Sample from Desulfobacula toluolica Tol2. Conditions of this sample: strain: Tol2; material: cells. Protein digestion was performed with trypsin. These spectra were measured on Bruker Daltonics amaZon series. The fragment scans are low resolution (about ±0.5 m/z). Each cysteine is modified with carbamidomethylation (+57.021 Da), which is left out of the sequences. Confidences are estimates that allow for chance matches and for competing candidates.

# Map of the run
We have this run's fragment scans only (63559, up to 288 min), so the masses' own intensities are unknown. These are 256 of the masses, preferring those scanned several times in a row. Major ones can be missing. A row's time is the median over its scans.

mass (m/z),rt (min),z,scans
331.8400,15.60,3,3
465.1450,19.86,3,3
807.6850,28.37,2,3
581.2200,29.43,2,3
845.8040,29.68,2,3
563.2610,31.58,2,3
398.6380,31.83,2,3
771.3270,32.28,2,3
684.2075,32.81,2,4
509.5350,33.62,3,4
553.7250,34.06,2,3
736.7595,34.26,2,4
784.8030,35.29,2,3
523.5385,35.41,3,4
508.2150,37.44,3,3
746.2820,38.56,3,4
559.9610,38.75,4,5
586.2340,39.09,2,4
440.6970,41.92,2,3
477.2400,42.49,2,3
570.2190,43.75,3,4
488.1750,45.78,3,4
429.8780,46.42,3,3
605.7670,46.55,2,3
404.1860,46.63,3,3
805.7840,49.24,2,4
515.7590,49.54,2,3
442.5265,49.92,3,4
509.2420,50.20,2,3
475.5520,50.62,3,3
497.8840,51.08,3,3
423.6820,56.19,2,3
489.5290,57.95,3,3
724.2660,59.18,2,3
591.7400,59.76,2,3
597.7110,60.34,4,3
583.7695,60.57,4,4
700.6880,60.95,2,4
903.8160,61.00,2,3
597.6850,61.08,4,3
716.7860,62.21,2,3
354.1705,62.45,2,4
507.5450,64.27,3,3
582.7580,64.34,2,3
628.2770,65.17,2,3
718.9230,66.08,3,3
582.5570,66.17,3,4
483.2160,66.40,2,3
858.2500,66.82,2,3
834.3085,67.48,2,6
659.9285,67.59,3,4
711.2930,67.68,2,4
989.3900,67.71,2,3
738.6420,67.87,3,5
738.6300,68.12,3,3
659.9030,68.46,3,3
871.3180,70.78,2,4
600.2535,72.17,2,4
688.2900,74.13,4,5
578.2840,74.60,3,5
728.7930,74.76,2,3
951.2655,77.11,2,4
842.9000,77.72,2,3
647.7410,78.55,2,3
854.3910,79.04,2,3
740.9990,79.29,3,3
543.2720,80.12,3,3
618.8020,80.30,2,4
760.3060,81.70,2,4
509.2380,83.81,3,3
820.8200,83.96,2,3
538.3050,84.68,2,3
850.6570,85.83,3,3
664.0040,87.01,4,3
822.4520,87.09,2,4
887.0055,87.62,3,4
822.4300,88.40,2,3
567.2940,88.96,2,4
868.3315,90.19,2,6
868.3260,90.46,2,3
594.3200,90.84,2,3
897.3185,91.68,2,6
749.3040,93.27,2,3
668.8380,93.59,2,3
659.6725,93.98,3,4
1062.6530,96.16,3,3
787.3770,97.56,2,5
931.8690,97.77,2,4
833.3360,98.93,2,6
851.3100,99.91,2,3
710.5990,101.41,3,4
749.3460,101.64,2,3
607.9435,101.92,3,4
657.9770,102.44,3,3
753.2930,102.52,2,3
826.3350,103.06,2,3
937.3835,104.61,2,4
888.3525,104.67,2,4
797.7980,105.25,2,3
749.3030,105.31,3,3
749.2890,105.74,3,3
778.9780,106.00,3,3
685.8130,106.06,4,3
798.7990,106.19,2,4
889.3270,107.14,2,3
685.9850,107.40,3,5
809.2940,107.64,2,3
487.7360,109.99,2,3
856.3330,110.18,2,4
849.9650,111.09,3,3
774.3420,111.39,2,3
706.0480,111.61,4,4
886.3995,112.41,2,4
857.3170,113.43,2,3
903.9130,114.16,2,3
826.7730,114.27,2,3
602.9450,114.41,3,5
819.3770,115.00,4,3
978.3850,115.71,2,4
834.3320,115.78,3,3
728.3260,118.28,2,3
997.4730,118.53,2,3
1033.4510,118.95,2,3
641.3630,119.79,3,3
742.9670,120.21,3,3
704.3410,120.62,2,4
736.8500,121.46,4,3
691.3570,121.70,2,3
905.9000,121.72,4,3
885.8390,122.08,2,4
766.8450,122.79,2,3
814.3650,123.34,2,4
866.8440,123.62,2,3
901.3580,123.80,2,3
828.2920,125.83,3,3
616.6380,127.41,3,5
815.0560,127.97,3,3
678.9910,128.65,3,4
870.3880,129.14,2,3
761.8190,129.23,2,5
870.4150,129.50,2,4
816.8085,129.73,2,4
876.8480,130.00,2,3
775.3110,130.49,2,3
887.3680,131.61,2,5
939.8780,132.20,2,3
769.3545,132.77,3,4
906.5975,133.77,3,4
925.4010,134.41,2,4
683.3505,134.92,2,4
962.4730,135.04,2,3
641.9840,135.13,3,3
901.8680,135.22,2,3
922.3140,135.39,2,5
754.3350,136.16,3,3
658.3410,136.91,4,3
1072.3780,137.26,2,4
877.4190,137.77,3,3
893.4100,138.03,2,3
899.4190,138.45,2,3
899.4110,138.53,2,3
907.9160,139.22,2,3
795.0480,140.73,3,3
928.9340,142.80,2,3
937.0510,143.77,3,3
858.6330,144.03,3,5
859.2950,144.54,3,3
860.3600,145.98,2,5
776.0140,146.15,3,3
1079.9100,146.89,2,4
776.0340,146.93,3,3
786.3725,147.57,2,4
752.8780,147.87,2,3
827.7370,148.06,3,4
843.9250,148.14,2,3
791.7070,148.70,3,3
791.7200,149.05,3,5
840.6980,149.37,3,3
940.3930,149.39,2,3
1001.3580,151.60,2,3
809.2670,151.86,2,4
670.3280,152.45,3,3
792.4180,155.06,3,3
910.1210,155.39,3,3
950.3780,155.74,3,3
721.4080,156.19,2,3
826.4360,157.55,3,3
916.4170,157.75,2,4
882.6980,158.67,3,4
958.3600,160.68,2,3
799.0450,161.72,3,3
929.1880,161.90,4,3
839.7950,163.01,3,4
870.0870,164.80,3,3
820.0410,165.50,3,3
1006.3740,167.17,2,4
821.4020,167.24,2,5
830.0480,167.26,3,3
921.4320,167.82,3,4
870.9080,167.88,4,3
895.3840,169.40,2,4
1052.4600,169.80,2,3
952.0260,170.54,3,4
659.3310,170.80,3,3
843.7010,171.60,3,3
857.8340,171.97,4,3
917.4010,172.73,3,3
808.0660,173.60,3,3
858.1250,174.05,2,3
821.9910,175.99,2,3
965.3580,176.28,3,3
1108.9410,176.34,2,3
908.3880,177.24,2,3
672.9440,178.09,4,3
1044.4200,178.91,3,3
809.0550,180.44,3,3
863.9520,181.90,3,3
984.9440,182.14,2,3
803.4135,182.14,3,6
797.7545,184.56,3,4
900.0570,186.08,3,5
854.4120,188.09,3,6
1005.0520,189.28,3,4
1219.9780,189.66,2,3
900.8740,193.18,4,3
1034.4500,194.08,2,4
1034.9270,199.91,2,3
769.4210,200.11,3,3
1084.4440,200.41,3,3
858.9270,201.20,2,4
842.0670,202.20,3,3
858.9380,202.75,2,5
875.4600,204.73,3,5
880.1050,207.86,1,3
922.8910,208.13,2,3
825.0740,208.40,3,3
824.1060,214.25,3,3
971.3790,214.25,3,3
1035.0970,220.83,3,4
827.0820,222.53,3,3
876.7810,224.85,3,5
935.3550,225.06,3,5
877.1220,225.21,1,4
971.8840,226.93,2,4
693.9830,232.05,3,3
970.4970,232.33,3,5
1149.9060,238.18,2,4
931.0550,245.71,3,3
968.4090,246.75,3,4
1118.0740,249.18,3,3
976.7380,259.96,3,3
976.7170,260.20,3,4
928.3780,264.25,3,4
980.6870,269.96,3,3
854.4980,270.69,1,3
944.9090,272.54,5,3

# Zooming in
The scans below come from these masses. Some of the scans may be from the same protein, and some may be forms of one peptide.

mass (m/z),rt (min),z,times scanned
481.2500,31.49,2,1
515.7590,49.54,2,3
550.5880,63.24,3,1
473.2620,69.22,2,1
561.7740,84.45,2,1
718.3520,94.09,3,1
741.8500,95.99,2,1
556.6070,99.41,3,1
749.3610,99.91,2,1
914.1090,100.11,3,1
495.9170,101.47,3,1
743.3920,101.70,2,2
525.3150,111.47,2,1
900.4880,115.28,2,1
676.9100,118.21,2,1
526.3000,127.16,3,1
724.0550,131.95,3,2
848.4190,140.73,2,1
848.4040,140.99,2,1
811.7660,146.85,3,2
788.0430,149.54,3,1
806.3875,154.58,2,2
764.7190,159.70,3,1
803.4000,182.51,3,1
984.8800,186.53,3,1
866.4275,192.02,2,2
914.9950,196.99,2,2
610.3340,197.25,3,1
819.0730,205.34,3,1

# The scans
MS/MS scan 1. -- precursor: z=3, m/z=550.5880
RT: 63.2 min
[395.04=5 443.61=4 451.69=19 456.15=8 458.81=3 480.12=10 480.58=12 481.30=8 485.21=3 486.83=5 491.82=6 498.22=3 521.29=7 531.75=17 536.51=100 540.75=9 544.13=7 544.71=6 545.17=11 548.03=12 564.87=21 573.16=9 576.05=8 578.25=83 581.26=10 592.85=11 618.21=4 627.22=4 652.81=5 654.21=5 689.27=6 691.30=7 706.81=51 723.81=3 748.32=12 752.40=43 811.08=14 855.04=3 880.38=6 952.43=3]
Fragment annotation: 521.29 = y4; 578.25 = y5; 691.30 = y6; 748.32 = y7; 451.69 = b8^2+; 480.58 = b9^2+; 536.51 = b10^2+; 752.40 = b14^2+; 456.15 = b4-NH3; 544.71 = parent-H2O^3+
Peptide: RVCGVGCIGLGDCVK (prob. 0.95)
Protein: Ion-translocating oxidoreductase complex subunit B (rnfB, K0NK38)

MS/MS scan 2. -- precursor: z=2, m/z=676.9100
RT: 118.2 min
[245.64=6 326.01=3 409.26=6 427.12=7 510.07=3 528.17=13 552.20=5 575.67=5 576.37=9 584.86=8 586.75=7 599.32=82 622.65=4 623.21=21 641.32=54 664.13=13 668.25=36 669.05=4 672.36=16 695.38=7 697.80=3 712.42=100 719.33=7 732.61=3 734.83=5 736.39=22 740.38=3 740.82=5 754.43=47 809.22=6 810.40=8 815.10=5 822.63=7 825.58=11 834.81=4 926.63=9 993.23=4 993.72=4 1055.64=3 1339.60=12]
Fragment annotation: 599.32 = y6; 712.42 = y7; 825.58 = y8; 926.63 = y9; 1055.64 = y10; 584.86 = y11^2+; 427.12 = b4; 528.17 = b5; 641.32 = b6; 754.43 = b7; 993.72 = b10; 695.38 = y7-NH3; 409.26 = b4-H2O; 510.07 = b5-H2O; 623.21 = b6-H2O; 736.39 = b7-H2O; 668.25 = parent-H2O^2+
Peptide: LALETIIPAANVK (prob. 0.99)
Protein: Conserved uncharacterized protein (TOL2_C00480, K0NF11)

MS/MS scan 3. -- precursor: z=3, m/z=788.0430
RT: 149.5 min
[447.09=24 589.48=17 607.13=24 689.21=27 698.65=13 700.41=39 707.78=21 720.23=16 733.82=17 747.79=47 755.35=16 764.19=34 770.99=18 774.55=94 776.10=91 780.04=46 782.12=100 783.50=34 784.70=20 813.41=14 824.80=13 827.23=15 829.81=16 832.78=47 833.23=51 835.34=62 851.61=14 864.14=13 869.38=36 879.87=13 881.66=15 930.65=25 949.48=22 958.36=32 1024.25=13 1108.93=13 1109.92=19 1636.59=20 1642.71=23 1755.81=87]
Fragment annotation: 607.13 = y5; 720.23 = y6; 835.34 = y7; 589.48 = y10^2+; 780.04 = y14^2+; 689.21 = b6; 707.78 = b13^2+; 764.19 = b14^2+; 1642.71 = b15; 1755.81 = b16; 1108.93 = b20^2+; 698.65 = b13-H2O^2+; 755.35 = b14-H2O^2+; 869.38 = b16-H2O^2+; 447.09 = y4 or b4; 949.48 = b17-H2O^2+ or y17-H2O^2+; 958.36 = y17^2+ or b17^2+; 782.12 = parent-H2O^3+
Peptide: EGFLEINPVDAQTLDICDGQK (prob. 0.90)
Protein: nitrate reductase (cytochrome) (fdhH, K0NEJ3)

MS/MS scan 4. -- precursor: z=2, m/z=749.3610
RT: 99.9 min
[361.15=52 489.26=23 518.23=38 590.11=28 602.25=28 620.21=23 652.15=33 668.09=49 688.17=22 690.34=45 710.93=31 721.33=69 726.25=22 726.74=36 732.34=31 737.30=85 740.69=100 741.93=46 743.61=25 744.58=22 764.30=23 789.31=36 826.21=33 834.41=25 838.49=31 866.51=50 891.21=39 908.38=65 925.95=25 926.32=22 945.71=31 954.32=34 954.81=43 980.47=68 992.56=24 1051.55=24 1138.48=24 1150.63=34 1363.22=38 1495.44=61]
Fragment annotation: 361.15 = y3; 489.26 = y4; 590.11 = y5; 737.30 = y6; 866.51 = y7; 980.47 = y8; 1051.55 = y9; 1150.63 = y10; 518.23 = b5; 908.38 = b8; 992.56 = b9-NH3; 740.69 = parent-H2O^2+
Peptide: FAEVANEFTQTIK (prob. 0.99)
Protein: MvhD2: methyl-viologen-reducing hydrogenase, delta subunit (mvhD2, K0N5C9)

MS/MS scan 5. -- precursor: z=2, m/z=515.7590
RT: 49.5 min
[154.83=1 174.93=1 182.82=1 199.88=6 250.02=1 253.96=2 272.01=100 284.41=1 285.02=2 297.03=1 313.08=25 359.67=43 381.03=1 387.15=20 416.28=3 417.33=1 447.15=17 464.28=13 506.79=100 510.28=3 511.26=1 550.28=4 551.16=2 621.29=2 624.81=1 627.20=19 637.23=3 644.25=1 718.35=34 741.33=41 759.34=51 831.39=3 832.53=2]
Fragment annotation: 272.01 = y2; 387.15 = y3; 550.28 = y4; 621.29 = y5; 718.35 = y6; 359.67 = y6^2+; 831.39 = y7; 416.28 = y7^2+; 199.88 = b2; 313.08 = b3; 644.25 = b6; 759.34 = b7; 464.28 = b5-NH3; 627.20 = b6-NH3; 741.33 = b7-H2O; 506.79 = parent-H2O^2+; 551.16 = y4 isotope; 832.53 = y7 isotope
Peptide: QALPAYDPR (prob. 0.99)
Protein: Aor6: tungsten-containing aldehyde:ferredoxin oxidoreductase (aor6, K0NHX8)

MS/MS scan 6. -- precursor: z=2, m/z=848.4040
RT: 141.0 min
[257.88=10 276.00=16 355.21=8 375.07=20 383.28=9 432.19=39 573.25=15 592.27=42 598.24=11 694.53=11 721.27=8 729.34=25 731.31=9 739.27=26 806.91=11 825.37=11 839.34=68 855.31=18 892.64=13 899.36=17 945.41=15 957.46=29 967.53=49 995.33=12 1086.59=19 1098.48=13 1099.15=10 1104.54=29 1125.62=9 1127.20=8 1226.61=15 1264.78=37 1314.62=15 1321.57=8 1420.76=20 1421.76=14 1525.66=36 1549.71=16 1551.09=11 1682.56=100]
Fragment annotation: 276.00 = y2; 375.07 = y3; 432.19 = y4; 592.27 = y5; 739.27 = y6; 967.53 = y8; 1098.48 = y9; 1226.61 = y10; 1525.66 = y13; 383.28 = b4; 598.24 = b6; 729.34 = b7; 957.46 = b9; 1104.54 = b10; 1321.57 = b12; 1420.76 = b13; 1549.71 = b14; 721.27 = y6-H2O; 825.37 = b8-NH3; 1086.59 = b10-H2O; 355.21 = a4; 839.34 = parent-H2O^2+; 1421.76 = b13 isotope
Peptide: VAVLSQMLDFCGVEK (prob. 0.99)
Protein: MvhD3: methyl-viologen-reducing hydrogenase, delta subunit (mvhD3, K0NHI7)

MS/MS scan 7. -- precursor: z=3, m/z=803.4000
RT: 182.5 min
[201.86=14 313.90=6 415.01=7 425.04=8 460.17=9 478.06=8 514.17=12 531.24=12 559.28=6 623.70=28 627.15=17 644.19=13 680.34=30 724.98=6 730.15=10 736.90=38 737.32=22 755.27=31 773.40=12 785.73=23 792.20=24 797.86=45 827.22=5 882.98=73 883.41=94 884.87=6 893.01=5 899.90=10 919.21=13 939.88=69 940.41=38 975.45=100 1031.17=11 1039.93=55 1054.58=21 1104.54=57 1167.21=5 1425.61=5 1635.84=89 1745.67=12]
Fragment annotation: 623.70 = y12^2+; 680.34 = y13^2+; 736.90 = y14^2+; 1635.84 = y15; 883.41 = y16^2+; 939.88 = y17^2+; 975.45 = y18^2+; 1039.93 = y19^2+; 1104.54 = y20^2+; 201.86 = b2; 460.17 = b4; 531.24 = b5; 644.19 = b6; 773.40 = b7; 1054.58 = b19^2+; 514.17 = b5-NH3; 627.15 = b6-NH3; 755.27 = b7-H2O; 919.21 = b8-NH3
Peptide: SNEEALEYIINAIEAAGYRPGK (prob. 0.90)
Protein: Enolase (eno, K0N7R0)

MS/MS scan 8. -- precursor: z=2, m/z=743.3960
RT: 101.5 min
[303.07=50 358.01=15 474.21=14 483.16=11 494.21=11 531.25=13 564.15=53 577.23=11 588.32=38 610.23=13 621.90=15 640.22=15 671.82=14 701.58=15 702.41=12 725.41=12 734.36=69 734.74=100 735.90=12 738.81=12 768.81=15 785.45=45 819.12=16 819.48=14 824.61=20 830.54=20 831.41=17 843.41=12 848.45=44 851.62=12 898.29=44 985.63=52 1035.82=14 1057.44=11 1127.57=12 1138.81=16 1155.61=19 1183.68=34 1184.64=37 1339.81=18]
Fragment annotation: 303.07 = y3; 531.25 = y5; 588.32 = y6; 701.58 = y7; 848.45 = y8; 985.63 = y9; 1127.57 = y11; 564.15 = y11^2+; 621.90 = y12^2+; 671.82 = y13^2+; 785.45 = b8; 898.29 = b9; 1183.68 = b12; 1339.81 = b14; 830.54 = y8-H2O; 483.16 = b6-H2O; 1155.61 = a12; 734.74 = parent-H2O^2+
Peptide: GSVDAAHFLGLDGVK (prob. 0.99)
Protein: AroF3: phospho-2-dehydro-3-deoxyheptonate aldolase (aroF3, K0NPL5)

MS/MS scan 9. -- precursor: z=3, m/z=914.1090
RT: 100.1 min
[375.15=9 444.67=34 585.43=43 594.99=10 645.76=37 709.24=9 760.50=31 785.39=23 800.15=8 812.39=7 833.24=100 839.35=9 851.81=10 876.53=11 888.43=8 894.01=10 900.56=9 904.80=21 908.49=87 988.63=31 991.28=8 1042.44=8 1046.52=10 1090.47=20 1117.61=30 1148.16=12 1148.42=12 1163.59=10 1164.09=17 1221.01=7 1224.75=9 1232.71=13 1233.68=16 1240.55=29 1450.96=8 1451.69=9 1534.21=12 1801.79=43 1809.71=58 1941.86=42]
Fragment annotation: 375.15 = y3; 760.50 = y7; 888.43 = y8; 444.67 = y8^2+; 645.76 = y11^2+; 1046.52 = y18^2+; 1090.47 = y19^2+; 1163.59 = y20^2+; 800.15 = y21^3+; 876.53 = y23^3+; 1450.96 = b13; 991.28 = b17^2+; 1148.16 = b20^2+; 988.63 = y17^2+ or b9-H2O; 1240.55 = b22^2+ or y22-H2O^2+; 908.49 = parent-H2O^3+
Peptide: LETAFSDNKITTEWTDKGQEALSR (prob. 0.90)
Protein: Response regulator receiver region protein (TOL2_C17180, K0N7E1)

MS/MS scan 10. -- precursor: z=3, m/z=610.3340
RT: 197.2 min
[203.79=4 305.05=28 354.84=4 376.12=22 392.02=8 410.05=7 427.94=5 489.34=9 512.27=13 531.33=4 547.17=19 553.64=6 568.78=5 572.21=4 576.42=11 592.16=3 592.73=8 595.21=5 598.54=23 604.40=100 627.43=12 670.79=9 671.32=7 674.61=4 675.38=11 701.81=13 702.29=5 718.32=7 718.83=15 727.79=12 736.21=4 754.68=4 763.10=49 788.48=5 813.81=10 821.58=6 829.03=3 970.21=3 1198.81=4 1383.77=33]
Fragment annotation: 305.05 = y3; 376.12 = y4; 489.34 = y5; 576.42 = y6; 675.38 = y7; 788.48 = y8; 701.81 = y15^2+; 829.03 = y18^2+; 427.94 = b5; 627.43 = b14^2+; 670.79 = b15^2+; 763.10 = b17^2+; 813.81 = b18^2+; 1383.77 = y15-H2O; 410.05 = b5-H2O; 512.27 = b12-H2O^2+; 568.78 = b13-H2O^2+; 718.32 = b16-H2O^2+; 727.79 = b16^2+ or y16-H2O^2+; 604.40 = parent-H2O^3+
Peptide: DGPSAGVTIATALVSLATGK (prob. 0.99)
Protein: Lon protease (lon4, K0NB07)

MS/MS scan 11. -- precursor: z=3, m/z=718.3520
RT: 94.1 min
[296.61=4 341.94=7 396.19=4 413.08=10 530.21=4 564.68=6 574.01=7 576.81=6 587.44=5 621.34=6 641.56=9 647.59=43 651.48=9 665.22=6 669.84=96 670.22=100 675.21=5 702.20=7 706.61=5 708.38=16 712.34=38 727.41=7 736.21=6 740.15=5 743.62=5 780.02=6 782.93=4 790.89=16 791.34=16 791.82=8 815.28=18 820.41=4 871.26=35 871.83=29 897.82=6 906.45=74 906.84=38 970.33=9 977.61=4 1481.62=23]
Fragment annotation: 530.21 = y5; 587.44 = y6; 564.68 = y10^2+; 621.34 = y11^2+; 670.22 = y12^2+; 791.34 = y14^2+; 871.26 = y15^2+; 906.45 = y16^2+; 970.33 = y17^2+; 647.59 = y17^3+; 341.94 = b4; 413.08 = b5; 702.20 = b7; 815.28 = b8; 727.41 = b13^2+; 820.41 = y8-NH3; 396.19 = b5-NH3; 712.34 = parent-H2O^3+
Peptide: AAAQACEIPLYQHLGGINAR (prob. 0.99)
Protein: Enolase (eno, K0N7R0)

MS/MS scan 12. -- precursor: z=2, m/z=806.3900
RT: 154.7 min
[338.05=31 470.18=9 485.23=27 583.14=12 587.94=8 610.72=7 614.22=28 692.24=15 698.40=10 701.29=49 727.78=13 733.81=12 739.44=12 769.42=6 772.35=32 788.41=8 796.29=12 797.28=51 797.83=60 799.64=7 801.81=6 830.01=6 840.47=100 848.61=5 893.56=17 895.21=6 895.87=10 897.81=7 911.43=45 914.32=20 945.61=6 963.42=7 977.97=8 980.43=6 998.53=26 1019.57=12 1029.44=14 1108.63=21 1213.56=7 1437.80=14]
Fragment annotation: 338.05 = y2; 485.23 = y3; 614.22 = y4; 701.29 = y5; 772.35 = y6; 914.32 = y8; 1029.44 = y9; 1213.56 = y11; 692.24 = y13^2+; 470.18 = b5; 583.14 = b6; 698.40 = b7; 769.42 = b8; 840.47 = b9; 911.43 = b10; 998.53 = b11; 1437.80 = b14; 893.56 = b10-H2O; 980.43 = b11-H2O; 797.83 = parent-H2O^2+
Peptide: DIGIALDAAASEFYR (prob. 0.99)
Protein: Enolase (eno, K0N7R0)

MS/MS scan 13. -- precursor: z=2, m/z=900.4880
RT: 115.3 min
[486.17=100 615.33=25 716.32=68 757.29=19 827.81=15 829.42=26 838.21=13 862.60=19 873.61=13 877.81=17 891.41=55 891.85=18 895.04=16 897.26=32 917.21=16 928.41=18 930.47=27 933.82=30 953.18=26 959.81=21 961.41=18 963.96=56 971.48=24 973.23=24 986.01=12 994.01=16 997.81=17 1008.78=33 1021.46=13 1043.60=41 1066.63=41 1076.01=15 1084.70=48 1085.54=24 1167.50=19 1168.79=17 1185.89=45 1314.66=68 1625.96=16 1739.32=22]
Fragment annotation: 486.17 = y4; 615.33 = y5; 716.32 = y6; 829.42 = y7; 930.47 = y8; 1043.60 = y9; 757.29 = b7; 971.48 = b9; 1084.70 = b10; 1314.66 = b12; 1625.96 = b15; 1066.63 = b10-H2O; 891.41 = parent-H2O^2+; 1085.54 = b10 isotope
Peptide: NNLTSQVITITEPTIR (prob. 0.90)
Protein: Lon protease (lon4, K0NB07)

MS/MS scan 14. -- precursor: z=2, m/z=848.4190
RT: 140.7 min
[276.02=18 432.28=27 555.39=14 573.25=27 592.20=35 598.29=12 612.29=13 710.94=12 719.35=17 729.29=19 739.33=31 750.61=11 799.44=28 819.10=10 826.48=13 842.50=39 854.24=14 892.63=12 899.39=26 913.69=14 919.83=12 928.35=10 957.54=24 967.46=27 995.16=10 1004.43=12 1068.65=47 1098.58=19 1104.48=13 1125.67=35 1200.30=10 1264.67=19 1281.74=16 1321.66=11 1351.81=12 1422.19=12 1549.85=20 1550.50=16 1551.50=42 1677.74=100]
Same precursor as scan 6 and at about the same time. The peaks in common include scan 6's b12, b14, y2, y4, y5, y6, y8 and y9.
Fragment annotation: 276.02 = y2; 432.28 = y4; 592.20 = y5; 739.33 = y6; 854.24 = y7; 967.46 = y8; 1098.58 = y9; 598.29 = b6; 729.29 = b7; 842.50 = b8; 957.54 = b9; 1104.48 = b10; 1264.67 = b11; 1321.66 = b12; 1549.85 = b14
Peptide: VAVLSQMLDFCGVEK (prob. 0.99)
Protein: MvhD3: methyl-viologen-reducing hydrogenase, delta subunit (mvhD3, K0NHI7)

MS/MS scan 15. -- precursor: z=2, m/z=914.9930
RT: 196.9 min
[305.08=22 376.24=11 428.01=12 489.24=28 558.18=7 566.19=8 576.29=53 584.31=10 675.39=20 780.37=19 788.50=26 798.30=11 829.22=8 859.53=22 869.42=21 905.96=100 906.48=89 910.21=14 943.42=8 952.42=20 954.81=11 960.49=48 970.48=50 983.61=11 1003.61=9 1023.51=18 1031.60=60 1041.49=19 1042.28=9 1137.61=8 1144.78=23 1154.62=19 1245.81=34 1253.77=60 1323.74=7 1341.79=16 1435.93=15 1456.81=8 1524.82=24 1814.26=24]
The same neutral mass as scan 10, at another charge and at about the same time. The peaks in common include scan 10's b5, y3, y4, y5, y6, y7, y8 and y18^2+.
Fragment annotation: 305.08 = y3; 376.24 = y4; 489.24 = y5; 576.29 = y6; 675.39 = y7; 788.50 = y8; 859.53 = y9; 960.49 = y10; 1031.60 = y11; 1144.78 = y12; 1245.81 = y13; 829.22 = y18^2+; 428.01 = b5; 584.31 = b7; 798.30 = b9; 869.42 = b10; 970.48 = b11; 1041.49 = b12; 1154.62 = b13; 1253.77 = b14; 1524.82 = b17; 558.18 = y6-H2O; 943.42 = y10-NH3; 566.19 = b7-H2O; 780.37 = b9-H2O; 952.42 = b11-H2O; 1023.51 = b12-H2O; 1137.61 = b13-NH3; 1323.74 = b15-NH3; 905.96 = parent-H2O^2+
Peptide: DGPSAGVTIATALVSLATGK (prob. 0.99)
Protein: Lon protease (lon4, K0NB07)

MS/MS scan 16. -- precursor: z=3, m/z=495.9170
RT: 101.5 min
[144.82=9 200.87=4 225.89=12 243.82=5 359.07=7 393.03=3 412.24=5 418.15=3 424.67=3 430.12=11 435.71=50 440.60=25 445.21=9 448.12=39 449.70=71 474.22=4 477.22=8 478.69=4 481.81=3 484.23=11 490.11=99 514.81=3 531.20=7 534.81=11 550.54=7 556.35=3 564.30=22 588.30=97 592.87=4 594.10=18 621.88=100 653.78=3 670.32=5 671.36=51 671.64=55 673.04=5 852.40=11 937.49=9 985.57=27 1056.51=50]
The same neutral mass as scan 8, in a different charge state and at about the same time. Shared peaks include scan 8's y5, y6, y9, y11^2+, y12^2+ and y13^2+.
Fragment annotation: 418.15 = y4; 531.20 = y5; 588.30 = y6; 424.67 = y8^2+; 985.57 = y9; 1056.51 = y10; 564.30 = y11^2+; 621.88 = y12^2+; 671.64 = y13^2+; 448.12 = y13^3+; 477.22 = y14^3+; 359.07 = b4; 430.12 = b5; 393.03 = b8^2+; 449.70 = b9^2+; 478.69 = b10^2+; 534.81 = b11^2+; 670.32 = b14^2+; 484.23 = y9-H2O^2+; 412.24 = b5-H2O; 440.60 = b9-H2O^2+; 937.49 = b10-H2O; 490.11 = parent-H2O^3+
Peptide: GSVDAAHFLGLDGVK (prob. 0.99)
Protein: AroF3: phospho-2-dehydro-3-deoxyheptonate aldolase (aroF3, K0NPL5)

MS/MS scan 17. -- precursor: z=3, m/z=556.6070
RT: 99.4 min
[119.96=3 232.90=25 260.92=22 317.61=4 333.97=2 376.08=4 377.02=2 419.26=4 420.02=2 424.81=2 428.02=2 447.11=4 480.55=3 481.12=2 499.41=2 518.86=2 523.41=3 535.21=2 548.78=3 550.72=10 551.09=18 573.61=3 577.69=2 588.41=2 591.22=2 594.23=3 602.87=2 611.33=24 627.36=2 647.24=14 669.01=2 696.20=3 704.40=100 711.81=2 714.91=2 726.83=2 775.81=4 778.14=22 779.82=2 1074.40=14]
Fragment annotation: 317.61 = y5^2+; 480.55 = y8^2+; 1074.40 = y9; 611.33 = y10^2+; 647.24 = y11^2+; 704.40 = y12^2+; 778.14 = y13^2+; 518.86 = y13^3+; 260.92 = b2; 376.08 = b3; 447.11 = b4; 594.23 = b5; 550.72 = parent-H2O^3+; 119.96 = imm. F; 377.02 = b3 isotope
Peptide: IFDAFNLNVSEKDR (prob. 0.99)
Protein: RnfC: precicted electron transport complex protein RnfC (rnfC, K0NK53)

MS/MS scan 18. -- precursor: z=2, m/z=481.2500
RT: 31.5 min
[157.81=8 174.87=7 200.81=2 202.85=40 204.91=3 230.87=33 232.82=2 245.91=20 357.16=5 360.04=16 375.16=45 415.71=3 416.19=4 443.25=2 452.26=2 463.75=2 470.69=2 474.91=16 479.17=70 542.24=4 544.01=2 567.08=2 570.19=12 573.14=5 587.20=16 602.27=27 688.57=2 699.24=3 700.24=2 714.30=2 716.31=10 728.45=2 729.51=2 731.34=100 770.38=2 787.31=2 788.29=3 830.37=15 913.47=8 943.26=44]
Fragment annotation: 245.91 = y2; 375.16 = y3; 602.27 = y5; 731.34 = y6; 830.37 = y7; 416.19 = y7^2+; 230.87 = b2; 360.04 = b3; 587.20 = b5; 716.31 = b6; 787.31 = b7; 570.19 = b5-NH3; 699.24 = b6-NH3
Peptide: MVENIEAR (prob. 0.95)
Protein: Aor6: tungsten-containing aldehyde:ferredoxin oxidoreductase (aor6, K0NHX8)

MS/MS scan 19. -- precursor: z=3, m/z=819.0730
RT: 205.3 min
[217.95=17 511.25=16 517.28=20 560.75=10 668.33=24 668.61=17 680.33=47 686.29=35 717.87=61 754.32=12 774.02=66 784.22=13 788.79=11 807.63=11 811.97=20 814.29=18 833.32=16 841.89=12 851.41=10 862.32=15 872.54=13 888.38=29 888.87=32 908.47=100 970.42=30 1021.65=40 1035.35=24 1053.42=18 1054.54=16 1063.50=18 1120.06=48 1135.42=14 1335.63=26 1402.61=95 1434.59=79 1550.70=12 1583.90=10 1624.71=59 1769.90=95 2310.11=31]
Fragment annotation: 217.95 = y2; 517.28 = y5; 680.33 = y6; 908.47 = y8; 1021.65 = y9; 511.25 = y9^2+; 560.75 = y10^2+; 1402.61 = y14; 811.97 = y16^2+; 1769.90 = y17; 686.29 = b7; 833.32 = b8; 1053.42 = b10; 1335.63 = b14; 668.61 = b14^2+; 1434.59 = b15; 717.87 = b15^2+; 774.02 = b16^2+; 888.87 = b18^2+; 970.42 = b19^2+; 1063.50 = b21^2+; 1035.35 = b10-H2O; 862.32 = a9
Peptide: AEGVDTIFGYPGGAVIDIYDALAK (prob. 0.90)
Protein: Acetolactate synthase (ilvG, K0NIZ5)

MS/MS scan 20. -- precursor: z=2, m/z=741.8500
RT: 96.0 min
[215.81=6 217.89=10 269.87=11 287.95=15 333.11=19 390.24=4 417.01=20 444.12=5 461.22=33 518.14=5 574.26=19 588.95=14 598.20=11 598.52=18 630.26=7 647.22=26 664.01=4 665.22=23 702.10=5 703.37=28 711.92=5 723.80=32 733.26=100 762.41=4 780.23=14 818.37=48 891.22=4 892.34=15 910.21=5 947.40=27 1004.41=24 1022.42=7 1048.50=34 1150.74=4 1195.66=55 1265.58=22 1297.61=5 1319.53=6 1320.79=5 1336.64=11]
Fragment annotation: 333.11 = y3; 461.22 = y4; 574.26 = y5; 703.37 = y6; 818.37 = y7; 947.40 = y8; 1048.50 = y9; 1195.66 = y10; 598.52 = y10^2+; 287.95 = b2; 665.22 = b5; 780.23 = b6; 1022.42 = b8; 1265.58 = b10; 1336.64 = b11; 444.12 = y4-NH3; 518.14 = b4-H2O; 647.22 = b5-H2O; 762.41 = b6-H2O; 891.22 = b7-H2O; 892.34 = b7-NH3; 1004.41 = b8-H2O; 1319.53 = b11-NH3; 733.26 = parent-H2O^2+
Peptide: WTFTEDELQDAK (prob. 0.99)
Protein: Aor6: tungsten-containing aldehyde:ferredoxin oxidoreductase (aor6, K0NHX8)

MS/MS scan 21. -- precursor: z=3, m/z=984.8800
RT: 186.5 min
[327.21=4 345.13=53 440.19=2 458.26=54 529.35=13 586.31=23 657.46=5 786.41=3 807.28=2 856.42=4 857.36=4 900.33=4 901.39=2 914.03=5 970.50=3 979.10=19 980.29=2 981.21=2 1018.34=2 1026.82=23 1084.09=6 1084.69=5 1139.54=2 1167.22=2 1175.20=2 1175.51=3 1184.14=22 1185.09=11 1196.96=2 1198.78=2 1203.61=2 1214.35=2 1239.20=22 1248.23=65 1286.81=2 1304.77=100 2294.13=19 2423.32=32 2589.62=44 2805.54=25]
Fragment annotation: 345.13 = y3; 458.26 = y4; 529.35 = y5; 586.31 = y6; 657.46 = y7; 786.41 = y8; 900.33 = y9; 807.28 = b17^2+; 856.42 = b18^2+; 914.03 = b19^2+; 970.50 = b20^2+; 1026.82 = b21^2+; 1084.09 = b22^2+; 1184.14 = b24^2+; 1248.23 = b26^2+; 1304.77 = b27^2+; 327.21 = y3-H2O; 440.19 = y4-H2O; 1139.54 = b23-H2O^2+; 1175.20 = b24-H2O^2+; 1239.20 = b26-H2O^2+; 979.10 = parent-H2O^3+; 901.39 = y9 isotope
Peptide: NHPVTGQGLPGLGTAVLVN(deam)LINEAGALPTK (prob. 0.40); N(deam)HPVTGQGLPGLGTAVLVNLINEAGALPTK (prob. 0.35)
Protein: Aor6: tungsten-containing aldehyde:ferredoxin oxidoreductase (aor6, K0NHX8), if the peptide is right

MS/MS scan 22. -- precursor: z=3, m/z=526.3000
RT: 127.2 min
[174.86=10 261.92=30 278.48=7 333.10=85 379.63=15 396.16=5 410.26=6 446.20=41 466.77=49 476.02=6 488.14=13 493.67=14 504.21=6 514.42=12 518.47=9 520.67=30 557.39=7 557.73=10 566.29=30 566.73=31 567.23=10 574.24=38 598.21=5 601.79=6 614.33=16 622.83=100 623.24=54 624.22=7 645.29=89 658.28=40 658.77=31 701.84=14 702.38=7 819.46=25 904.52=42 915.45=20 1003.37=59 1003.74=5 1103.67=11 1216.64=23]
Fragment annotation: 174.86 = y1; 261.92 = y2; 333.10 = y3; 446.20 = y4; 574.24 = y5; 645.29 = y6; 379.63 = y7^2+; 819.46 = b7; 410.26 = b7^2+; 466.77 = b8^2+; 566.73 = b10^2+; 622.83 = b11^2+; 658.28 = b12^2+; 701.84 = b13^2+; 915.45 = b8-NH3; 557.39 = b10-H2O^2+; 1216.64 = a11; 614.33 = b11-NH3^2+ or b11-H2O^2+
Peptide: LLDHLNLIAQIASR (prob. 0.99)
Protein: Response regulator receiver region protein (TOL2_C17180, K0N7E1)

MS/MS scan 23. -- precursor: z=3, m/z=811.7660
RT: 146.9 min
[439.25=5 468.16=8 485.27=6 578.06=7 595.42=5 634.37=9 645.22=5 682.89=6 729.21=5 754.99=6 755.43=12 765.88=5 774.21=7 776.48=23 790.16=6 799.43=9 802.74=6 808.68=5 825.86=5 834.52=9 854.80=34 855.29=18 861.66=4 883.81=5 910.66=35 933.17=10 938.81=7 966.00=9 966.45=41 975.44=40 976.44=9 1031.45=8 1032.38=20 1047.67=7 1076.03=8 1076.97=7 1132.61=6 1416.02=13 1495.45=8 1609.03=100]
Fragment annotation: 861.66 = y7; 776.48 = y13^2+; 1609.03 = y14; 854.80 = y15^2+; 910.66 = y16^2+; 975.44 = y17^2+; 1031.45 = y18^2+; 755.43 = y20^3+; 774.21 = y21^3+; 485.27 = b5; 966.00 = y17-H2O^2+; 468.16 = b5-NH3; 595.42 = b6-H2O
Peptide: LGNSIQIVGDDIFVTNPDIFKK (prob. 0.90)
Protein: Enolase (eno, K0N7R0)

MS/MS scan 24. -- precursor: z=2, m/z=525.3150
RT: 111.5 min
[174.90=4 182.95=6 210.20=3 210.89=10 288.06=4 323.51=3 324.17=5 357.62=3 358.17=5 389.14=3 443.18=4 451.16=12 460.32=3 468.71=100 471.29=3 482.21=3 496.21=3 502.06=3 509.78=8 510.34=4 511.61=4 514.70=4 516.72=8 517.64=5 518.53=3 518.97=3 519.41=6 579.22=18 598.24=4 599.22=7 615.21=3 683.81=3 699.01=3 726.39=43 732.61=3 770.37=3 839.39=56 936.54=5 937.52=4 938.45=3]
Fragment annotation: 174.90 = y1; 288.06 = y2; 451.16 = y3; 579.22 = y4; 726.39 = y5; 839.39 = y6; 936.54 = y7; 468.71 = y7^2+; 210.89 = b2; 324.17 = b3; 471.29 = b4; 599.22 = b5; 443.18 = a4; 937.52 = y7 isotope
Peptide: IPIFQYIR (prob. 0.99)
Protein: RnfC: precicted electron transport complex protein RnfC (rnfC, K0NK53)

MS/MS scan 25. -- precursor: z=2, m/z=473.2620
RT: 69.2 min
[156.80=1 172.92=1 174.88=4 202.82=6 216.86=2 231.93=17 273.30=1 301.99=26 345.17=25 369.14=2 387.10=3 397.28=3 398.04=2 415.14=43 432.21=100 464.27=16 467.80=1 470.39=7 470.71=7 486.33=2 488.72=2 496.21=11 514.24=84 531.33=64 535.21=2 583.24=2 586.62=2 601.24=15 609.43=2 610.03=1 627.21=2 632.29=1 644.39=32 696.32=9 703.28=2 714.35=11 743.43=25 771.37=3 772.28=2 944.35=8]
Fragment annotation: 231.93 = y2; 345.17 = y3; 432.21 = y4; 531.33 = y5; 644.39 = y6; 743.43 = y7; 301.99 = b3; 415.14 = b4; 514.24 = b5; 601.24 = b6; 714.35 = b7; 771.37 = b8; 397.28 = b4-H2O; 496.21 = b5-H2O; 583.24 = b6-H2O; 696.32 = b7-H2O; 387.10 = a4; 486.33 = a5; 464.27 = parent-H2O^2+; 772.28 = b8 isotope
Peptide: SDVLVSIGR (prob. 0.99)
Protein: EtfA3: electron transfer flavoprotein, alpha subunit (etfA3, K0NEG7)

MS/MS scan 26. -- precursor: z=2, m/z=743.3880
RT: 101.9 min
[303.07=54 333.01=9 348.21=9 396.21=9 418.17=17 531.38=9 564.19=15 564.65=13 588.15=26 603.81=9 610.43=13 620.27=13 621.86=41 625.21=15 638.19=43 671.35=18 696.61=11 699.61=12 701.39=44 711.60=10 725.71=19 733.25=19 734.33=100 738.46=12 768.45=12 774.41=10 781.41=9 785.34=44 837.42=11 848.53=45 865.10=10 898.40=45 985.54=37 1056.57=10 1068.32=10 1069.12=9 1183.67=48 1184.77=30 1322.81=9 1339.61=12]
Same precursor as scan 8 and at about the same time. The peaks in common include that scan's y5, y6, y7, y8, y9, y11^2+, y12^2+ and y13^2+.
Fragment annotation: 303.07 = y3; 418.17 = y4; 531.38 = y5; 588.15 = y6; 701.39 = y7; 848.53 = y8; 985.54 = y9; 1056.57 = y10; 564.19 = y11^2+; 621.86 = y12^2+; 671.35 = y13^2+; 638.19 = b7; 785.34 = b8; 898.40 = b9; 1183.67 = b12; 1339.61 = b14; 620.27 = b7-H2O; 734.33 = parent-H2O^2+; 1184.77 = b12 isotope
Peptide: GSVDAAHFLGLDGVK (prob. 0.99)
Protein: AroF3: phospho-2-dehydro-3-deoxyheptonate aldolase (aroF3, K0NPL5)

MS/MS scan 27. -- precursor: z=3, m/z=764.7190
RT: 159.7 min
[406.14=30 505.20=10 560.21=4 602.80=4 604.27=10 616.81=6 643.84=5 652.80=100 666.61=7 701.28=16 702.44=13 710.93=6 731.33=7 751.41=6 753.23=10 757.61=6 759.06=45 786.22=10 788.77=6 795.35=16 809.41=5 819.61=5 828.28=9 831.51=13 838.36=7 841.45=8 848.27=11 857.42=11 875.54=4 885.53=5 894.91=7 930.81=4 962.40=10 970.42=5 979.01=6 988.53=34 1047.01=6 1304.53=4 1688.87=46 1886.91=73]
Fragment annotation: 406.14 = y4; 505.20 = y5; 604.27 = y6; 831.51 = y8; 1304.53 = y12; 652.80 = y12^2+; 753.23 = y14^2+; 838.36 = y16^2+; 962.40 = y18^2+; 1047.01 = y20^2+; 731.33 = b7; 875.54 = b9; 988.53 = b10; 616.81 = b12^2+; 795.35 = b15^2+; 1688.87 = b16; 894.91 = b17^2+; 1886.91 = b18; 643.84 = y12-H2O^2+; 701.28 = y13-NH3^2+; 857.42 = b9-H2O; 970.42 = b10-H2O; 786.22 = b15-H2O^2+; 885.53 = b17-H2O^2+; 759.06 = parent-H2O^3+
Peptide: AQGLTFLGSIPFDNQVVVSGDK (prob. 0.99)
Protein: Iron-sulfur cluster carrier protein (TOL2_C18510, K0NMT9)

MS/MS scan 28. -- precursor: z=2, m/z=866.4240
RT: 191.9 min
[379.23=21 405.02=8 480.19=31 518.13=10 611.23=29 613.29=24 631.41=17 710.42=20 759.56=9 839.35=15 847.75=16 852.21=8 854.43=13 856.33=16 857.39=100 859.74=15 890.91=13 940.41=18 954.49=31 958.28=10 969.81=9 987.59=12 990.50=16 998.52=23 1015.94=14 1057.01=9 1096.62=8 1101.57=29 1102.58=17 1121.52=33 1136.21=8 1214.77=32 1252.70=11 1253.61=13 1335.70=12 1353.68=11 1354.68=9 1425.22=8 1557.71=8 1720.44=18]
Fragment annotation: 379.23 = y3; 480.19 = y4; 611.23 = y5; 710.42 = y6; 839.35 = y7; 954.49 = y8; 1101.57 = y9; 1214.77 = y10; 405.02 = b4; 518.13 = b5; 631.41 = b6; 1121.52 = b10; 1252.70 = b11; 1353.68 = b12; 1557.71 = b14; 613.29 = b6-H2O; 1335.70 = b12-H2O; 857.39 = parent-H2O^2+; 1102.58 = y9 isotope; 1354.68 = b12 isotope
Peptide: FGSLLIFDEVMTGFR (prob. 0.99)
Protein: Glutamate-1-semialdehyde 2,1-aminomutase (hemL2, K0NMZ4)

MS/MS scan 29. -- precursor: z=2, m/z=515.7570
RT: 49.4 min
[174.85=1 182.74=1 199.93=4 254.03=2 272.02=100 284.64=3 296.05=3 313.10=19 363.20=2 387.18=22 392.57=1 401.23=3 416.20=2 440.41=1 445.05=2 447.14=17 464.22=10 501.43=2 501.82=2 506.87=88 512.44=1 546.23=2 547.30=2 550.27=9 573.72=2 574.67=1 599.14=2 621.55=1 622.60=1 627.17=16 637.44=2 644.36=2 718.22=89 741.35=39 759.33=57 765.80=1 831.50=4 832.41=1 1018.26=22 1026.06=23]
Same precursor as scan 5 and at about the same time. The peaks in common include scan 5's b3, b7, y2, y3, y4, y6, y7 and y7^2+.
Fragment annotation: 272.02 = y2; 387.18 = y3; 550.27 = y4; 718.22 = y6; 831.50 = y7; 416.20 = y7^2+; 199.93 = b2; 313.10 = b3; 759.33 = b7; 296.05 = b3-NH3; 464.22 = b5-NH3; 627.17 = b6-NH3; 741.35 = b7-H2O; 506.87 = parent-H2O^2+; 832.41 = y7 isotope
Peptide: QALPAYDPR (prob. 0.99)
Protein: Aor6: tungsten-containing aldehyde:ferredoxin oxidoreductase (aor6, K0NHX8)

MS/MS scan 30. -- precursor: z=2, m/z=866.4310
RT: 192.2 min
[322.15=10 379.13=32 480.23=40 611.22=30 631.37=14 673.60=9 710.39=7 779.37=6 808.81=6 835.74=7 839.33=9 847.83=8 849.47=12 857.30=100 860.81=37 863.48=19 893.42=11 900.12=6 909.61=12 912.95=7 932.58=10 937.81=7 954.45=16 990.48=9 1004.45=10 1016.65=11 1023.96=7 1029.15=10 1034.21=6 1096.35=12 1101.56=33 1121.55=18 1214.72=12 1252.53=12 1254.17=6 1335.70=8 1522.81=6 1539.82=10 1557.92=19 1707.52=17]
Same precursor as scan 28 and at about the same time. The peaks in common include that scan's y3, y4, y5, y6, y7, y8, y9 and y10.
Fragment annotation: 322.15 = y2; 379.13 = y3; 480.23 = y4; 611.22 = y5; 710.39 = y6; 839.33 = y7; 954.45 = y8; 1101.56 = y9; 1214.72 = y10; 631.37 = b6; 893.42 = b8; 1121.55 = b10; 1252.53 = b11; 1557.92 = b14; 1004.45 = b9-H2O; 1335.70 = b12-H2O; 1539.82 = b14-H2O; 857.30 = parent-H2O^2+
Peptide: FGSLLIFDEVMTGFR (prob. 0.99)
Protein: Glutamate-1-semialdehyde 2,1-aminomutase (hemL2, K0NMZ4)

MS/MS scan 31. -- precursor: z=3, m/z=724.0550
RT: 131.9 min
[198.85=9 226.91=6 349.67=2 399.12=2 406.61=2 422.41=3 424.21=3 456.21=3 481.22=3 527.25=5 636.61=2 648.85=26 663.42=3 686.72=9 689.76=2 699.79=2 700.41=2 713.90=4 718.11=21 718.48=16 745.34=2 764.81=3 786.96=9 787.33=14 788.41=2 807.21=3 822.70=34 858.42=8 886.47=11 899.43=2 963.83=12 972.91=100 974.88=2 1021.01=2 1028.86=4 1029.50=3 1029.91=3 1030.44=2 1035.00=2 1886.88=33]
Fragment annotation: 713.90 = y14^2+; 787.33 = y15^2+; 822.70 = y16^2+; 858.42 = y17^2+; 886.47 = y18^2+; 1886.88 = y19; 972.91 = y20^2+; 648.85 = y20^3+; 1028.86 = y21^2+; 686.72 = y21^3+; 226.91 = b2; 399.12 = b4; 456.21 = b5; 527.25 = b6; 745.34 = b8; 424.21 = y4-H2O; 963.83 = y20-H2O^2+ or y20-NH3^2+; 718.11 = parent-H2O^3+
Peptide: ILGN(deam)GAAFTGDALGVDRVPVVK (prob. 0.85)
Protein: Aor6: tungsten-containing aldehyde:ferredoxin oxidoreductase (aor6, K0NHX8)

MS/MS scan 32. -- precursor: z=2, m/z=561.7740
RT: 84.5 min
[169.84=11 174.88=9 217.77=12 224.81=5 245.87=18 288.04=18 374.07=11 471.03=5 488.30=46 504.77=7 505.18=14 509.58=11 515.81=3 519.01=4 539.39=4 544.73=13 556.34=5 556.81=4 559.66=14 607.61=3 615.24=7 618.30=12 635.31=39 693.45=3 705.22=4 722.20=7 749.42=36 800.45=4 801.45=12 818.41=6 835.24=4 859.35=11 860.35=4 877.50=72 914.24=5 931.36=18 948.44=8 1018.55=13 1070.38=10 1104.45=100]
Fragment annotation: 174.88 = y1; 288.04 = y2; 488.30 = y4; 635.31 = y5; 749.42 = y6; 877.50 = y7; 505.18 = y8^2+; 245.87 = b2; 374.07 = b3; 722.20 = b6; 835.24 = b7; 948.44 = b8; 859.35 = y7-H2O; 471.03 = b4-NH3; 705.22 = b6-NH3; 818.41 = b7-NH3; 931.36 = b8-NH3; 618.30 = y5-NH3 or b5-NH3
Peptide: NMQNFSLLR (prob. 0.99)
Protein: AroF3: phospho-2-dehydro-3-deoxyheptonate aldolase (aroF3, K0NPL5)

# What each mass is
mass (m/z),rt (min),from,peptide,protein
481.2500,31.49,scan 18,MVENIEAR,aor6
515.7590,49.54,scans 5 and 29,QALPAYDPR,aor6
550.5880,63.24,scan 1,RVCGVGCIGLGDCVK,rnfB
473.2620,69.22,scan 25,SDVLVSIGR,etfA3
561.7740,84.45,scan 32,NMQNFSLLR,aroF3
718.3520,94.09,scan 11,AAAQACEIPLYQHLGGINAR,eno
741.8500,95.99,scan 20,WTFTEDELQDAK,aor6
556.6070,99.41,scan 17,IFDAFNLNVSEKDR,rnfC
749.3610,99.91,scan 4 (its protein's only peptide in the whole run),FAEVANEFTQTIK,mvhD2 (rests on one peptide)
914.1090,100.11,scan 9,LETAFSDNKITTEWTDKGQEALSR,Response regulator receiver region protein (K0N7E1)
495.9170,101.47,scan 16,GSVDAAHFLGLDGVK,aroF3
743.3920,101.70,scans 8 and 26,GSVDAAHFLGLDGVK,aroF3
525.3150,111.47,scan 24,IPIFQYIR,rnfC
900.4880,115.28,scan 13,NNLTSQVITITEPTIR,lon4
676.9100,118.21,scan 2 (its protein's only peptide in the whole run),LALETIIPAANVK,Conserved uncharacterized protein (K0NF11) (rests on one peptide)
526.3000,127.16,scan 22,LLDHLNLIAQIASR,Response regulator receiver region protein (K0N7E1)
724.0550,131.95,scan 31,ILGN(deam)GAAFTGDALGVDRVPVVK,aor6
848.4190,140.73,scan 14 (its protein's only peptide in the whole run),VAVLSQMLDFCGVEK,mvhD3 (rests on one peptide)
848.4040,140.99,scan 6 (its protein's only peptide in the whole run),VAVLSQMLDFCGVEK,mvhD3 (rests on one peptide)
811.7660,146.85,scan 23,LGNSIQIVGDDIFVTNPDIFKK,eno
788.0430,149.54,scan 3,EGFLEINPVDAQTLDICDGQK,fdhH
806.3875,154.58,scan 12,DIGIALDAAASEFYR,eno
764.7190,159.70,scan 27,AQGLTFLGSIPFDNQVVVSGDK,Iron-sulfur cluster carrier protein (K0NMT9)
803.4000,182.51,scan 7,SNEEALEYIINAIEAAGYRPGK,eno
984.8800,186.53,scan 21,NHPVTGQGLPGLGTAVLVN(deam)LINEAGALPTK (only a guess),"aor6, if the peptide is right"
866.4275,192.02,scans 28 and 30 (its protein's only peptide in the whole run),FGSLLIFDEVMTGFR,hemL2 (rests on one peptide)
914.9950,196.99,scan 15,DGPSAGVTIATALVSLATGK,lon4
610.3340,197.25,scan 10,DGPSAGVTIATALVSLATGK,lon4
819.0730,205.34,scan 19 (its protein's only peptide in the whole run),AEGVDTIFGYPGGAVIDIYDALAK,ilvG (rests on one peptide)

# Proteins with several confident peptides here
- Scans 5, 18, 20, 29 and 31: 4 peptides of Aor6: tungsten-containing aldehyde:ferredoxin oxidoreductase (aor6, K0NHX8). These scans cover residues 279-286, 392-413, 415-423 and 562-573 of its 578 residues. Scan 21 may belong here too.
- Scans 7, 11, 12 and 23: 4 peptides of Enolase (eno, K0N7R0). These scans cover residues 121-140, 214-250 and 303-324 of its 423 residues.
- Scans 8, 16, 26 and 32: 2 peptides of AroF3: phospho-2-dehydro-3-deoxyheptonate aldolase (aroF3, K0NPL5). These scans cover residues 42-56 and 183-191 of its 332 residues.
- Scans 9 and 22: 2 peptides of Response regulator receiver region protein (TOL2_C17180, K0N7E1). These scans cover residues 17-40 and 112-125 of its 132 residues.
- Scans 10, 13 and 15: 2 peptides of Lon protease (lon4, K0NB07). These scans cover residues 541-556 and 701-720 of its 799 residues.
- Scans 17 and 24: 2 peptides of RnfC: precicted electron transport complex protein RnfC (rnfC, K0NK53). These scans cover residues 291-304 and 400-407 of its 420 residues.